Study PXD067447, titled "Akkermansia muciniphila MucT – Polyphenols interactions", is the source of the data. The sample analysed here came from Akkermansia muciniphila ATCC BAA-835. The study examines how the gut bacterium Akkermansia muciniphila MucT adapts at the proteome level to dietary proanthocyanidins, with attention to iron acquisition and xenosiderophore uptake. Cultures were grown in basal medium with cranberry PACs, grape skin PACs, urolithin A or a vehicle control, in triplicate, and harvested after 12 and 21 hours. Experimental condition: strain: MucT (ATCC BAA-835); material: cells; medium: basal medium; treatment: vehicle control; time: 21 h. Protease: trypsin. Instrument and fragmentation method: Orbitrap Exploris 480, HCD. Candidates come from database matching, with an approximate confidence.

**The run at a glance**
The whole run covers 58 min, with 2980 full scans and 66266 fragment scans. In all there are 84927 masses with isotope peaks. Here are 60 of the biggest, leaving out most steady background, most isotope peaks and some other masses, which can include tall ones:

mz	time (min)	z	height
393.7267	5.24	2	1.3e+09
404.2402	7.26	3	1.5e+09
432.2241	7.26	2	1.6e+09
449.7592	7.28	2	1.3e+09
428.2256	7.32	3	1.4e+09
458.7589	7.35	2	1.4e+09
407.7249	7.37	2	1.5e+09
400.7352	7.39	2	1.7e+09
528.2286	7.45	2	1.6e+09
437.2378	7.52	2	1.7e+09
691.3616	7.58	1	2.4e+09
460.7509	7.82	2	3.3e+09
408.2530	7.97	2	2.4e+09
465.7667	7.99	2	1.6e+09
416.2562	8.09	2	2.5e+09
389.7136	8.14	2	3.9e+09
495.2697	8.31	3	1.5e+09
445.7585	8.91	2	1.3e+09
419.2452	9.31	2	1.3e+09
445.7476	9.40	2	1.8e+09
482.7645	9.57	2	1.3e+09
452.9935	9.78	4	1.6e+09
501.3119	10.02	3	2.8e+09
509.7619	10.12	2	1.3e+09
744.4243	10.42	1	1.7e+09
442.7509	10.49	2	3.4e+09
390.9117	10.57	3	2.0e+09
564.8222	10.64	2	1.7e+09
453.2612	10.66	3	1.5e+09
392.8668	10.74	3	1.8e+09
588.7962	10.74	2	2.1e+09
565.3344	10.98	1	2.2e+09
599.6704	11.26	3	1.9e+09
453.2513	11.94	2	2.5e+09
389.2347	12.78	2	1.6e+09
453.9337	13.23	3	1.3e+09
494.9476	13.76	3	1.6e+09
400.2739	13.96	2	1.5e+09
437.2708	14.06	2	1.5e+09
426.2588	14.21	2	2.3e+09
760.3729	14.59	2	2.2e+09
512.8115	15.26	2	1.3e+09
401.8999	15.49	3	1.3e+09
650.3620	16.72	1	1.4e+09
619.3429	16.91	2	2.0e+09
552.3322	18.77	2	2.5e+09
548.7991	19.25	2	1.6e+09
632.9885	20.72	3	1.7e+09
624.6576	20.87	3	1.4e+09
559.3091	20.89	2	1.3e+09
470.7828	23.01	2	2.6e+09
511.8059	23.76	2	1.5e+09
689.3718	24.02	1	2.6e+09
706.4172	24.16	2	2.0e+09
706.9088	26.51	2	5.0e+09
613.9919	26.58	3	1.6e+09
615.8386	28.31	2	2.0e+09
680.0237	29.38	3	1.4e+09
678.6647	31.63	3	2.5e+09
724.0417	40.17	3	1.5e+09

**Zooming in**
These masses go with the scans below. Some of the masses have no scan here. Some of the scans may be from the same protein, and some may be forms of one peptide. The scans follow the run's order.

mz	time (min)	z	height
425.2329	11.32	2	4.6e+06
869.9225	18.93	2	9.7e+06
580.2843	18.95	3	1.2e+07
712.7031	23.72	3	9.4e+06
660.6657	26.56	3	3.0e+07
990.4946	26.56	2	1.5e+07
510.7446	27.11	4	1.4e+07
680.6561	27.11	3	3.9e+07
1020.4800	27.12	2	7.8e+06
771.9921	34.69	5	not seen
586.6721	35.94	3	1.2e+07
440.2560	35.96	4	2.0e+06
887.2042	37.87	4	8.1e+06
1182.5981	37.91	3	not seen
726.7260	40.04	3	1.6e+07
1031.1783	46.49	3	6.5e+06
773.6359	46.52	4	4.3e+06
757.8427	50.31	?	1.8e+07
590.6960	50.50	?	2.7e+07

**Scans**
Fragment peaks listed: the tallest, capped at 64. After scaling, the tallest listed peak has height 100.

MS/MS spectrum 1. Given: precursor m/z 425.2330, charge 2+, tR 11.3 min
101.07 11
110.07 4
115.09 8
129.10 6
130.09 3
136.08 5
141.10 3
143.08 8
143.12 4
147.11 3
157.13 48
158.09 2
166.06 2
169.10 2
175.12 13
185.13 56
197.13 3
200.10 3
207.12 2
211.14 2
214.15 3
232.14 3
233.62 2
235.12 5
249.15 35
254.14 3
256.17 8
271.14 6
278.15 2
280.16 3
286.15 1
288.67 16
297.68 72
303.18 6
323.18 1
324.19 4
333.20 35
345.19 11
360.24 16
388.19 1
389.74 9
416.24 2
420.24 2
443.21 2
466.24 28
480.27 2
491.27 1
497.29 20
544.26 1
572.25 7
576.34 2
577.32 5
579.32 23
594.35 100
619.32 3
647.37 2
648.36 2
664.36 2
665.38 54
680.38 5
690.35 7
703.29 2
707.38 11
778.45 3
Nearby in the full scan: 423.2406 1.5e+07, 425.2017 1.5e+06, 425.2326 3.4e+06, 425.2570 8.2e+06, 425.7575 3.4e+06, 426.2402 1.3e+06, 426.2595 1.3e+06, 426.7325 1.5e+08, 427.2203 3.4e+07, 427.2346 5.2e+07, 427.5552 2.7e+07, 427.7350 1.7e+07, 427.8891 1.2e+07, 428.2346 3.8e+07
Interpreted peaks: y1 +R (175.12) | y2 +G (232.14) | y3 +A (303.18) | y4 +Y (466.24) | y4^2+ (233.62) | y5 +I (579.32) | y6 +Q (707.38) | b2 +AA (143.08) | b3 +Q (271.14) | y1-NH3 (158.09) | y3-NH3 (286.15) | y6-NH3 (690.35) | a2 (115.09) | immonium Q (101.07) | immonium Y (136.08)
Best match: AAQIYAGR
Posterior probability: 99%
Protein: Tetratricopeptide TPR_2 repeat protein (Amuc_1240, B2URI0)

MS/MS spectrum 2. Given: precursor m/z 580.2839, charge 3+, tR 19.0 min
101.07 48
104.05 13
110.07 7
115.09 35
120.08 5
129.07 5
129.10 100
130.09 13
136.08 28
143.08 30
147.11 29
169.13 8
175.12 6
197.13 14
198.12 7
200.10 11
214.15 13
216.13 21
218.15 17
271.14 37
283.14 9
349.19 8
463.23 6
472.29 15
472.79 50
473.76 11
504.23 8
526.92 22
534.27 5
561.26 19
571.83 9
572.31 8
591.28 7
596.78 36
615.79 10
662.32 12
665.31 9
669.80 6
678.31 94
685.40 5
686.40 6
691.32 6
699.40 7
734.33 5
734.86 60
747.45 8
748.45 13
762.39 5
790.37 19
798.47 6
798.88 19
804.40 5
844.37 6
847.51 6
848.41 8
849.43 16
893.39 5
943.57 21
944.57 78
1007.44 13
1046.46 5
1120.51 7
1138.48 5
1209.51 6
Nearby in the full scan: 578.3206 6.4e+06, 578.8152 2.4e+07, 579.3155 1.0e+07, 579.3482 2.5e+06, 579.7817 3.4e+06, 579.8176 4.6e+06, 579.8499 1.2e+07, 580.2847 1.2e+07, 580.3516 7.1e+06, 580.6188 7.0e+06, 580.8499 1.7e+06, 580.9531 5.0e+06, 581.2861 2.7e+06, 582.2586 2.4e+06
Compared with scan 1, this peptide measures about 889.38 Da heavier. Shared peaks include scan 1's b2 and b3. Shifted by that mass, divided by the ion's charge: scan 1's y4^2+ to 678.31 (y12^2+ here).
Interpreted peaks: y1 +K (147.11) | y2 +A (218.15) | y3 +M (349.19) | y4 +N (463.23) | y5 +A (534.27) | y6 +M (665.31) | y10^2+ (561.26) | y11^2+ +A (596.78) | y12^2+ +Y (678.31) | y13^2+ +I (734.86) | y14^2+ +Q (798.88) | b2 +AA (143.08) | b3 +Q (271.14) | y1-H2O (129.10) | y1-NH3 (130.09) | y12-NH3^2+ (669.80) | y14-NH3^2+ (790.37) | a2 (115.09) | int. AG (129.07) | int. AQ (200.10) | immonium Q (101.07) | immonium M (104.05) | immonium Y (136.08)
Best match: AAQIYAGRQDMANMAK
Posterior probability: 99%
Protein: Tetratricopeptide TPR_2 repeat protein (Amuc_1240, B2URI0)

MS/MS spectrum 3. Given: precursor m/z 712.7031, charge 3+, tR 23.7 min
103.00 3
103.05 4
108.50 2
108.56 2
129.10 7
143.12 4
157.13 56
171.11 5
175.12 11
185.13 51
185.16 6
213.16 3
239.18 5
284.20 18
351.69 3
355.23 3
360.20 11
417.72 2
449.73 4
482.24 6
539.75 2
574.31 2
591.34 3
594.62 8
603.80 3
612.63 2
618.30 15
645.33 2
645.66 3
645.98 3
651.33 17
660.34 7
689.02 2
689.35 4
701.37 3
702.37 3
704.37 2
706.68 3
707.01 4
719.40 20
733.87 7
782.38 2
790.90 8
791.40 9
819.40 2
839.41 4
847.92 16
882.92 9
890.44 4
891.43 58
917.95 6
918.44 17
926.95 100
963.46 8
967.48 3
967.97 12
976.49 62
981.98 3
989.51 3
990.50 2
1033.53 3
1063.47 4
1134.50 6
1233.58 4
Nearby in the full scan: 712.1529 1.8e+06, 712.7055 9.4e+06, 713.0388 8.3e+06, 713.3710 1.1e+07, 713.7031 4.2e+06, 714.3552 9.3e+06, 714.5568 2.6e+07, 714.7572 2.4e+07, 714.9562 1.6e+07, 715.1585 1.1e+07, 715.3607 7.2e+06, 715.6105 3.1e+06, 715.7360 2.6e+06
Interpreted peaks: y1 +R (175.12) | y4 +PYR (591.34) | y5 +Q (719.40) | y5^2+ (360.20) | y6^2+ +D (417.72) | y7 +E (963.46) | y7^2+ (482.24) | y8^2+ +D (539.75) | y9^2+ +K (603.80) | y10^2+ +L (660.34) | y11^2+ +F (733.87) | y12^2+ +N (790.90) | y13^2+ +N (847.92) | y14^2+ +S (891.43) | y15^2+ +A (926.95) | y15^3+ (618.30) | y16^2+ +V (976.49) | y16^3+ (651.33) | y17^3+ +L (689.02) | b2 +AL (185.13) | b3 +V (284.20) | b4 +A (355.23) | y4-NH3 (574.31) | y5-NH3 (702.37) | y5-NH3^2+ (351.69) | y12-NH3^2+ (782.38) | y13-NH3^2+ (839.41) | y14-NH3^2+ (882.92) | y15-H2O^2+ (917.95) | y15-NH3^2+ (918.44) | y16-H2O^2+ (967.48) | y16-NH3^2+ (967.97) | a2 (157.13) | int. VA-CO (143.12) | int. VA (171.11) | int. LV (213.16) | y17^3+ isotope (689.35) | y12^2+ isotope (791.40)
Best match: ALVASNNFLKDEDQPYRR
Posterior probability: 99%
Protein: Tetratricopeptide TPR_2 repeat protein (Amuc_1240, B2URI0)

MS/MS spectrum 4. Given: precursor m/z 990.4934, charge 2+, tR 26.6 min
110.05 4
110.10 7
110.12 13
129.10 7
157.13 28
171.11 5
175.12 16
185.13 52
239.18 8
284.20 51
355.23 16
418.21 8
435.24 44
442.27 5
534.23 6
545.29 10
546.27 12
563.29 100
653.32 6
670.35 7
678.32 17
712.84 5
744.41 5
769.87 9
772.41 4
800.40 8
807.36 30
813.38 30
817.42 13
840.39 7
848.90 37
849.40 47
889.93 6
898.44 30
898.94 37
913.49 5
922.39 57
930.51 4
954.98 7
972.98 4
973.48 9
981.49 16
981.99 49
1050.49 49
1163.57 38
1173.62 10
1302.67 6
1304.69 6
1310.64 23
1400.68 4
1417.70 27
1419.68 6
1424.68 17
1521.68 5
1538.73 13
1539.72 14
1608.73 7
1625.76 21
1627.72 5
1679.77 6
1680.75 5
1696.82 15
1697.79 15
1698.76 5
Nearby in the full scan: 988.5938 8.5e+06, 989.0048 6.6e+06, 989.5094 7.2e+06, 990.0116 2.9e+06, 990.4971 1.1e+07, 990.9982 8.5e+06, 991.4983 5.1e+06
Relative to scan 3, the neutral mass is about 156.12 Da lighter. Shared peaks include that scan's b2, b3, b4 and y1. Moved by the same mass, divided by the ion's charge: that scan's y5 to 563.29 (y4 here), y7 to 807.36 (y6 here), y12^2+ to 712.84 (y11^2+ here), y13^2+ to 769.87 (y12^2+ here), y14^2+ to 813.38 (y13^2+ here).
Interpreted peaks: y1 +R (175.12) | y3 +PY (435.24) | y4 +Q (563.29) | y5 +D (678.32) | y6 +E (807.36) | y7 +D (922.39) | y8 +K (1050.49) | y9 +L (1163.57) | y10 +F (1310.64) | y11 +N (1424.68) | y11^2+ (712.84) | y12 +N (1538.73) | y12^2+ (769.87) | y13 +S (1625.76) | y13^2+ (813.38) | y14^2+ +A (848.90) | y15^2+ +V (898.44) | y16^2+ +L (954.98) | b2 +AL (185.13) | b3 +V (284.20) | b4 +A (355.23) | b5 +S (442.27) | b7 +NN (670.35) | b8 +F (817.42) | b9 +L (930.51) | b11 +KD (1173.62) | b12 +E (1302.67) | b13 +D (1417.70) | y3-NH3 (418.21) | y4-H2O (545.29) | y4-NH3 (546.27) | y13-NH3 (1608.73) | y14-NH3 (1679.77) | y14-NH3^2+ (840.39) | y15-NH3^2+ (889.93) | b7-NH3 (653.32) | b8-NH3 (800.40) | b9-NH3 (913.49) | b13-NH3 (1400.68) | a2 (157.13) | precursor-H2O^2+ (981.49) | precursor-NH3^2+ (981.99) | int. VA (171.11) | y14^2+ isotope (849.40) | y15^2+ isotope (898.94) | y12 isotope (1539.72)
Best match: ALVASNNFLKDEDQPYR
Posterior probability: 99%
Protein: Tetratricopeptide TPR_2 repeat protein (Amuc_1240, B2URI0)

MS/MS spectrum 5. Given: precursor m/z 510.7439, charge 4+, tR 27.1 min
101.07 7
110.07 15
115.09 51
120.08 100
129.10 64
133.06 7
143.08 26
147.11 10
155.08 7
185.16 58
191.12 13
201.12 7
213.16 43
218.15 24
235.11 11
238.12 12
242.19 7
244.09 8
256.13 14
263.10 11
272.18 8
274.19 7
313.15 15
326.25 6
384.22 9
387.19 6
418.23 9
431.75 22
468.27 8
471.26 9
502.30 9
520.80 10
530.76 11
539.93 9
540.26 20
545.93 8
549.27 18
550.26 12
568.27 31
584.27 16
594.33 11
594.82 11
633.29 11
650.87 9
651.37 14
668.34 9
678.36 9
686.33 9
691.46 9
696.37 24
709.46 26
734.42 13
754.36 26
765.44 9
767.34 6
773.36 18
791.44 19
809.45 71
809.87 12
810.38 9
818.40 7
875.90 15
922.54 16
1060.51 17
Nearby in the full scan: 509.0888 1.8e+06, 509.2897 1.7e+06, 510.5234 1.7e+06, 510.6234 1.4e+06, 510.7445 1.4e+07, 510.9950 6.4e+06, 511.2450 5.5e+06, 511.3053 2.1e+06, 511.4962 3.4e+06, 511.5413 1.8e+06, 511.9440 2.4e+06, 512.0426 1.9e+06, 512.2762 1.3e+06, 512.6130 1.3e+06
Interpreted peaks: y1 +K (147.11) | y2 +A (218.15) | y4 +AE (418.23) | y5 +M (549.27) | y6 +H (686.33) | y7 +S (773.36) | y7^2+ (387.19) | y10 +SSI (1060.51) | y10^2+ (530.76) | y12^2+ +FK (668.34) | y14^2+ +GD (754.36) | y15^2+ +Q (818.40) | y15^3+ (545.93) | y16^2+ +D (875.90) | y16^3+ (584.27) | y17^3+ +F (633.29) | b2 +AA (143.08) | y1-H2O (129.10) | y2-NH3 (201.12) | y15-NH3^2+ (809.87) | a2 (115.09) | immonium Q (101.07) | immonium H (110.07) | immonium F (120.08)
Best match: AAFDQGDFKSSISHMAEAK
Posterior probability: 99%
Protein: Tetratricopeptide TPR_2 repeat protein (Amuc_1240, B2URI0)

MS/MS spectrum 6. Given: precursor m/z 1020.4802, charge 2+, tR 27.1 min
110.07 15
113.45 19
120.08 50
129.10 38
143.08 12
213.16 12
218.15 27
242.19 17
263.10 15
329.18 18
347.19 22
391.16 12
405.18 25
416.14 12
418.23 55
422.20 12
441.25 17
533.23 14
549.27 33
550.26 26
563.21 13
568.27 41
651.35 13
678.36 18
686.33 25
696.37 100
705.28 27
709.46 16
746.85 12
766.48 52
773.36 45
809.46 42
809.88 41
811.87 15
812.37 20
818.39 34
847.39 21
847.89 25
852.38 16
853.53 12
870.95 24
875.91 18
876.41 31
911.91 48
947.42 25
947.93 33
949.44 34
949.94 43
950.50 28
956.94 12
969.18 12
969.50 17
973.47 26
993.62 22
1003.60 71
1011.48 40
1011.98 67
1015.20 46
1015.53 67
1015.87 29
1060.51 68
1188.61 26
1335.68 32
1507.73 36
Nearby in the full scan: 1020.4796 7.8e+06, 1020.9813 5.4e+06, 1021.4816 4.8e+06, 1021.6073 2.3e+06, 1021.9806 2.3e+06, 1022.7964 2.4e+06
Same neutral mass as scan 5, at another charge and at about the same time. The peaks in common include that scan's y2, y4, y5, y6, y7, y10, y15^2+ and y16^2+.
Interpreted peaks: y2 +AK (218.15) | y3 +E (347.19) | y4 +A (418.23) | y5 +M (549.27) | y6 +H (686.33) | y7 +S (773.36) | y9 +SI (973.47) | y10 +S (1060.51) | y11 +K (1188.61) | y12 +F (1335.68) | y14 +GD (1507.73) | y15^2+ +Q (818.39) | y16^2+ +D (875.91) | y17^2+ +F (949.44) | b2 +AA (143.08) | b4 +FD (405.18) | b5 +Q (533.23) | b7 +GD (705.28) | b15^2+ (811.87) | b16^2+ +A (847.39) | b17^2+ +E (911.91) | b18^2+ +A (947.42) | y1-H2O (129.10) | y3-H2O (329.18) | y15-NH3^2+ (809.88) | precursor-H2O^2+ (1011.48) | precursor-NH3^2+ (1011.98) | int. FD (263.10) | int. FDQ (391.16) | int. DQGD (416.14) | immonium H (110.07) | immonium F (120.08) | b15^2+ isotope (812.37) | b16^2+ isotope (847.89) | y16^2+ isotope (876.41) | b18^2+ isotope (947.93) | y17^2+ isotope (949.94)
Best match: AAFDQGDFKSSISHMAEAK
Posterior probability: 99%
Protein: Tetratricopeptide TPR_2 repeat protein (Amuc_1240, B2URI0)

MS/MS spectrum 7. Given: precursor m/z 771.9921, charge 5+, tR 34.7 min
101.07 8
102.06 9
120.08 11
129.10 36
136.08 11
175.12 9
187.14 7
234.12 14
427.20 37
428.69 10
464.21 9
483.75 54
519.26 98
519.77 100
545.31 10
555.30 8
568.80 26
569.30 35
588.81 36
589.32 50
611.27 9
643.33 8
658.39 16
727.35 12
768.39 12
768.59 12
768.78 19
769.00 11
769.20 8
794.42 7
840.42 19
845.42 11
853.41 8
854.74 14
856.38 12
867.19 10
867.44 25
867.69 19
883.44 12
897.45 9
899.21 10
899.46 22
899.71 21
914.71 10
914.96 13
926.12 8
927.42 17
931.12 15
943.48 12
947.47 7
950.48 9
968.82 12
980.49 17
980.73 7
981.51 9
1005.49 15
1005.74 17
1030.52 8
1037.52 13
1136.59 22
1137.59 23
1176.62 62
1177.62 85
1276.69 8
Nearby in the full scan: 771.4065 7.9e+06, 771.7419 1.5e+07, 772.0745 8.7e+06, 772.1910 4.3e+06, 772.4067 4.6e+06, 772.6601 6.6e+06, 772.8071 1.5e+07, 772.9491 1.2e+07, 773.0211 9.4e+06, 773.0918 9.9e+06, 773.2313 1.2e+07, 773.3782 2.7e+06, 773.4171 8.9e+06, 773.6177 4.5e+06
Interpreted peaks: y7 (856.38) | y7^2+ (428.69) | y8 +A (927.42) | y8^2+ (464.21) | b15^2+ (840.42) | y1-H2O (129.10) | precursor-H2O^5+ (768.39) | precursor-NH3^5+ (768.59) | immonium Q (101.07) | immonium E (102.06) | immonium F (120.08) | immonium Y (136.08) | precursor-NH3^5+ isotope (768.78)
Best match: YYEGLIQNFPKASPAALAEAHFLLGRAAFDQGDFK
Posterior probability: 55%
Protein: Tetratricopeptide TPR_2 repeat protein (Amuc_1240, B2URI0), if the peptide is right
Probably co-isolated: ERMGHIELAVPVSHIWFYK, 3+, precursor 771.41. Ions: b5 (611.27) | y4 (643.33) | y7 (980.49) | b9 (1037.52) | b10 (1136.59) | y9 (1176.62)

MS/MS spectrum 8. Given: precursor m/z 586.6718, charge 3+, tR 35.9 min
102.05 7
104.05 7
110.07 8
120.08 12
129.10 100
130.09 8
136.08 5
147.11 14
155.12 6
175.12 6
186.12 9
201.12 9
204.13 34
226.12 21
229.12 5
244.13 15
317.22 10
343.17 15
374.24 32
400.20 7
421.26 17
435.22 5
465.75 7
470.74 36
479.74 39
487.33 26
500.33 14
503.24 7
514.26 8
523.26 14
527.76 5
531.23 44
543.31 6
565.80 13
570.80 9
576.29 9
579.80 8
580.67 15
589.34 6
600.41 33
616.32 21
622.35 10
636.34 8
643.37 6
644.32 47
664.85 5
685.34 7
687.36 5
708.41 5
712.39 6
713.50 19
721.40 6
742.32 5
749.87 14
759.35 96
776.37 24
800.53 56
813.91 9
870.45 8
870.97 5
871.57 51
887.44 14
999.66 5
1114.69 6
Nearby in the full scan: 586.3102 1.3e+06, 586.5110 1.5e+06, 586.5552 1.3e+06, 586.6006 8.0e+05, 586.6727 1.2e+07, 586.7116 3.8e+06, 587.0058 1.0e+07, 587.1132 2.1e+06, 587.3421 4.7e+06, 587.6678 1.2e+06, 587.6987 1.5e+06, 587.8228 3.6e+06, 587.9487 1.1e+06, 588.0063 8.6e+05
Interpreted peaks: y1 +K (147.11) | y2 +G (204.13) | y3 +L (317.22) | y4 +G (374.24) | y5 +L (487.33) | y6 +L (600.41) | y7 +I (713.50) | y8 +S (800.53) | y9 +A (871.57) | y10 +K (999.66) | y10^2+ (500.33) | y11 +D (1114.69) | y14^2+ +GML (708.41) | b3 +RAD (343.17) | b4 +G (400.20) | b5 +M (531.23) | b6 +L (644.32) | b7 +D (759.35) | b8 +K (887.44) | b9^2+ +A (479.74) | b10^2+ +S (523.26) | b11^2+ +I (579.80) | b12^2+ +L (636.34) | b14^2+ +LG (721.40) | y1-H2O (129.10) | y1-NH3 (130.09) | y2-H2O (186.12) | b7-NH3 (742.32) | b8-H2O^2+ (435.22) | b9-H2O^2+ (470.74) | b10-H2O^2+ (514.26) | b11-H2O^2+ (570.80) | b14-H2O^2+ (712.39) | a5 (503.24) | a6 (616.32) | precursor-H2O^3+ (580.67) | int. SI (201.12) | int. LD (229.12) | int. DK (244.13) | immonium M (104.05)
Best match: RADGMLDKASILLGLGK
Posterior probability: 99%
Protein: Tetratricopeptide TPR_2 repeat protein (Amuc_1240, B2URI0)

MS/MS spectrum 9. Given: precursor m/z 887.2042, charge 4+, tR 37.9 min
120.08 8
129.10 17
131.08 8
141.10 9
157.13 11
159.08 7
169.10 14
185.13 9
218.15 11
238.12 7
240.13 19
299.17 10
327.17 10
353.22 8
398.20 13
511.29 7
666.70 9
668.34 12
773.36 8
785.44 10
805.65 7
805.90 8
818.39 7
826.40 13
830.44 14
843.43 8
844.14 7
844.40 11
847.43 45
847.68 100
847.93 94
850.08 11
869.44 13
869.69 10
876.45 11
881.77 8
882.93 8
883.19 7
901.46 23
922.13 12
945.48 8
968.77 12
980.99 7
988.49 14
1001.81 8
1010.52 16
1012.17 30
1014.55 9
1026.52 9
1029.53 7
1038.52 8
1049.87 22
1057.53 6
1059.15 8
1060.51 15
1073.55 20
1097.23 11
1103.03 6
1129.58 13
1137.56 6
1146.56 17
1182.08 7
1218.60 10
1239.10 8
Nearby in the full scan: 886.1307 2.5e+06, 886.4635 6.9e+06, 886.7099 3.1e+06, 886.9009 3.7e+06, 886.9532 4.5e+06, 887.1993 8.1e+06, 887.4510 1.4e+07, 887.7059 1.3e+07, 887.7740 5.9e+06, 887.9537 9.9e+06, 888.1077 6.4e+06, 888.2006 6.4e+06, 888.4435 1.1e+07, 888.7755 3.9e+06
Interpreted peaks: y2 +AK (218.15) | y7 (773.36) | y10 +SSI (1060.51) | y12^2+ +FK (668.34) | y15^2+ +QGD (818.39) | y26^3+ (945.48) | y27^3+ +E (988.49) | y28^3+ +A (1012.17) | y29^3+ +L (1049.87) | y30^3+ +A (1073.55) | y31^3+ +A (1097.23) | y32^3+ +P (1129.58) | y32^4+ (847.43) | b2 +AS (159.08) | b4 +PA (327.17) | b5 +A (398.20) | b6 +L (511.29) | y1-H2O (129.10) | b3-H2O (238.12) | b10-H2O (901.46) | b20-H2O^2+ (1010.52) | a2 (131.08) | a4 (299.17) | int. PAA (240.13) | int. PAAL (353.22) | immonium F (120.08) | y32^4+ isotope (847.68) | y32^4+ 2nd isotope (847.93)
Best match: ASPAALAEAHFLLGRAAFDQGDFKSSISHMAEAK isolated at M+1
Posterior probability: 90%
Protein: Tetratricopeptide TPR_2 repeat protein (Amuc_1240, B2URI0)

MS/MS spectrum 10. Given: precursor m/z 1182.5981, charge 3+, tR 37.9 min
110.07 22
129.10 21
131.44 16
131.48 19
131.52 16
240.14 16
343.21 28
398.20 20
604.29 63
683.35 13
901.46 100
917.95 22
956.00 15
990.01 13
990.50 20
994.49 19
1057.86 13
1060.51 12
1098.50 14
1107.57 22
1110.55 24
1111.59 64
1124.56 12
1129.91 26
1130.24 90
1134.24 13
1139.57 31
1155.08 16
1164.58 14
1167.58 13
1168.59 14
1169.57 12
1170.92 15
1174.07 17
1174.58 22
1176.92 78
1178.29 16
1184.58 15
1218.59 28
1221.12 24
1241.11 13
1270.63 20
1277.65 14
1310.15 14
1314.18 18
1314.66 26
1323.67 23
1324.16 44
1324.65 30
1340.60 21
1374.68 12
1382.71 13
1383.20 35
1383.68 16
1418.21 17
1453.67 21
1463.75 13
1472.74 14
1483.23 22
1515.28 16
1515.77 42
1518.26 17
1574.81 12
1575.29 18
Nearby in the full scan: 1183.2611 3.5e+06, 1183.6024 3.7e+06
Interpreted peaks: y10 (1060.51) | b5 (398.20) | y1-H2O (129.10) | y22-H2O^2+ (1174.58) | b10-H2O (901.46) | b25-H2O^2+ (1277.65) | immonium H (110.07)
Best match: ASPAALAEAHFLLGRAAFDQGDFKSSISHMAEAK isolated at M+1
Posterior probability: 55%
Lower-ranked matches: ASPAALAEAHFLLGRAAFDQ[Deamidated]GDFKSSISHMAEAK, probability 5%
The 1 Da shift has two readings: isotope or deamidation.
Protein: Tetratricopeptide TPR_2 repeat protein (Amuc_1240, B2URI0), if the peptide is right

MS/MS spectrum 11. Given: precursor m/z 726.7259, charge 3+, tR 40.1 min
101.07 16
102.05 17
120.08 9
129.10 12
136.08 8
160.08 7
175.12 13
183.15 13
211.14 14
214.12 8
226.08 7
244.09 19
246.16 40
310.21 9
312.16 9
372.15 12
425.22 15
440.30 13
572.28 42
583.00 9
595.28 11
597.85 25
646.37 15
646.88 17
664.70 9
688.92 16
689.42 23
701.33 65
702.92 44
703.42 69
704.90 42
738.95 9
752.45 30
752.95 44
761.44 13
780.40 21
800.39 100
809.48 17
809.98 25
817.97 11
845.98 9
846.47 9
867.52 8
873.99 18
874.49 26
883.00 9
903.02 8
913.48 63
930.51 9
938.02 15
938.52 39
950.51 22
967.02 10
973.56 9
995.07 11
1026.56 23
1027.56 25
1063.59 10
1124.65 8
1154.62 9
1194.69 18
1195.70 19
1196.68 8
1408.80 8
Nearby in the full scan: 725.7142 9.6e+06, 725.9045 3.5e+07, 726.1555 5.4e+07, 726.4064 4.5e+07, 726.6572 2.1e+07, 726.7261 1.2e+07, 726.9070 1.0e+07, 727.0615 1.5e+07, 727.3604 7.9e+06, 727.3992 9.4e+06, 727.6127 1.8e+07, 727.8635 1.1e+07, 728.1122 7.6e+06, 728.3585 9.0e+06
Interpreted peaks: y1 +R (175.12) | y2 +A (246.16) | y5 +YAD (595.28) | y7 +GK (780.40) | y9 +GL (950.51) | y10 +L (1063.59) | y16^2+ (845.98) | y19^3+ +GML (664.70) | b3 +ADG (244.09) | b17^2+ (873.99) | b19^2+ +AD (967.02) | b3-H2O (226.08) | immonium Y (136.08) | b17^2+ isotope (874.49)
Best match: ADGMLDKASILLGLGKYADAR
Posterior probability: 90%
Protein: Tetratricopeptide TPR_2 repeat protein (Amuc_1240, B2URI0)
Probably co-isolated: IARVPSKEEIAPIVNEQLIVEFYSR, 4+, precursor 725.90. Ions: y3 (425.22) | b4 (440.30) | y4 (572.28) | y5 (701.33) | y6 (800.39) | y7 (913.48) | y8 (1026.56) | y9 (1154.62) | b11 (1194.69)

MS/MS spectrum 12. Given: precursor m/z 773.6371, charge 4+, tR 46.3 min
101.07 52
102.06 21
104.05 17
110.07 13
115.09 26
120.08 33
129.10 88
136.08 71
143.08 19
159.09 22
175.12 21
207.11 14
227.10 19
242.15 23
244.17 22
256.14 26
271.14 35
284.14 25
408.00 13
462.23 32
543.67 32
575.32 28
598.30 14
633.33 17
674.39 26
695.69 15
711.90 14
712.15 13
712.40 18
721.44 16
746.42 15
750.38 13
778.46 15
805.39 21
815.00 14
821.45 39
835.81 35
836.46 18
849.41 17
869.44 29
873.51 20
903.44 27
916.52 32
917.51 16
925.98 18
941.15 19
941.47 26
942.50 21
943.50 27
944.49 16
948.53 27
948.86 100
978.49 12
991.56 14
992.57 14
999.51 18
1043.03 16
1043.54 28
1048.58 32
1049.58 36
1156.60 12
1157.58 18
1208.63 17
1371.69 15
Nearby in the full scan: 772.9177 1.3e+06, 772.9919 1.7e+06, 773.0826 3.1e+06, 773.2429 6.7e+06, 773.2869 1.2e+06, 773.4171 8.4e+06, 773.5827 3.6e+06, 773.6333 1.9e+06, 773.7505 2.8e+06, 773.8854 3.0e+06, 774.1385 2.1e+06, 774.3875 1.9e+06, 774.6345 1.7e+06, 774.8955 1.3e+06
Interpreted peaks: y2 +PK (244.17) | y5 +QNF (633.33) | y6 +I (746.42) | y8 +GL (916.52) | y10 +YE (1208.63) | y11 +Y (1371.69) | y23^3+ (903.44) | y24^3+ +I (941.15) | b2 +AA (143.08) | b3 +Q (271.14) | y1-H2O (129.10) | a2 (115.09) | immonium Q (101.07) | immonium E (102.06) | immonium M (104.05) | immonium F (120.08) | immonium Y (136.08)
Best match: AAQIYAGRQDMANMAKYYEGLIQNFPK
Posterior probability: 90%
Protein: Tetratricopeptide TPR_2 repeat protein (Amuc_1240, B2URI0)

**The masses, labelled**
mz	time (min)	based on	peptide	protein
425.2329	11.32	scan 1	AAQIYAGR	Tetratricopeptide TPR_2 repeat protein (B2URI0)
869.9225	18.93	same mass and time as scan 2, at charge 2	AAQIYAGRQDMANMAK	Tetratricopeptide TPR_2 repeat protein (B2URI0)
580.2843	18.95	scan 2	AAQIYAGRQDMANMAK	Tetratricopeptide TPR_2 repeat protein (B2URI0)
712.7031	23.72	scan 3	ALVASNNFLKDEDQPYRR	Tetratricopeptide TPR_2 repeat protein (B2URI0)
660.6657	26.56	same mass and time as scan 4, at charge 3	ALVASNNFLKDEDQPYR	Tetratricopeptide TPR_2 repeat protein (B2URI0)
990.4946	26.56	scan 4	ALVASNNFLKDEDQPYR	Tetratricopeptide TPR_2 repeat protein (B2URI0)
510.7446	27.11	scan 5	AAFDQGDFKSSISHMAEAK	Tetratricopeptide TPR_2 repeat protein (B2URI0)
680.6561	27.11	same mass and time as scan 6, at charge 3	AAFDQGDFKSSISHMAEAK	Tetratricopeptide TPR_2 repeat protein (B2URI0)
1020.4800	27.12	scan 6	AAFDQGDFKSSISHMAEAK	Tetratricopeptide TPR_2 repeat protein (B2URI0)
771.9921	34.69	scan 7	YYEGLIQNFPKASPAALAEAHFLLGRAAFDQGDFK (uncertain)	Tetratricopeptide TPR_2 repeat protein (B2URI0), if the peptide is right
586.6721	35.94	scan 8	RADGMLDKASILLGLGK	Tetratricopeptide TPR_2 repeat protein (B2URI0)
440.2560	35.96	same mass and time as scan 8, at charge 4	RADGMLDKASILLGLGK	Tetratricopeptide TPR_2 repeat protein (B2URI0)
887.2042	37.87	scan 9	ASPAALAEAHFLLGRAAFDQGDFKSSISHMAEAK isolated at M+1	Tetratricopeptide TPR_2 repeat protein (B2URI0)
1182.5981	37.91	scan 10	ASPAALAEAHFLLGRAAFDQGDFKSSISHMAEAK isolated at M+1 (uncertain)	Tetratricopeptide TPR_2 repeat protein (B2URI0), if the peptide is right
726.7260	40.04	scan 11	ADGMLDKASILLGLGKYADAR	Tetratricopeptide TPR_2 repeat protein (B2URI0)
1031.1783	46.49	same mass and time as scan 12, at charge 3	AAQIYAGRQDMANMAKYYEGLIQNFPK	Tetratricopeptide TPR_2 repeat protein (B2URI0)
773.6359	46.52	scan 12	AAQIYAGRQDMANMAKYYEGLIQNFPK	Tetratricopeptide TPR_2 repeat protein (B2URI0)
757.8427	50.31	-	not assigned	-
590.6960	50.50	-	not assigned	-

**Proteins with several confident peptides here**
- Scans 1, 2, 3, 4, 5, 6, 8, 9, 11 and 12: 9 peptides of Tetratricopeptide TPR_2 repeat protein (Amuc_1240, B2URI0). These scans cover residues 493-553 and 657-695 of its 795 residues. Scans 7 and 10 may belong here too.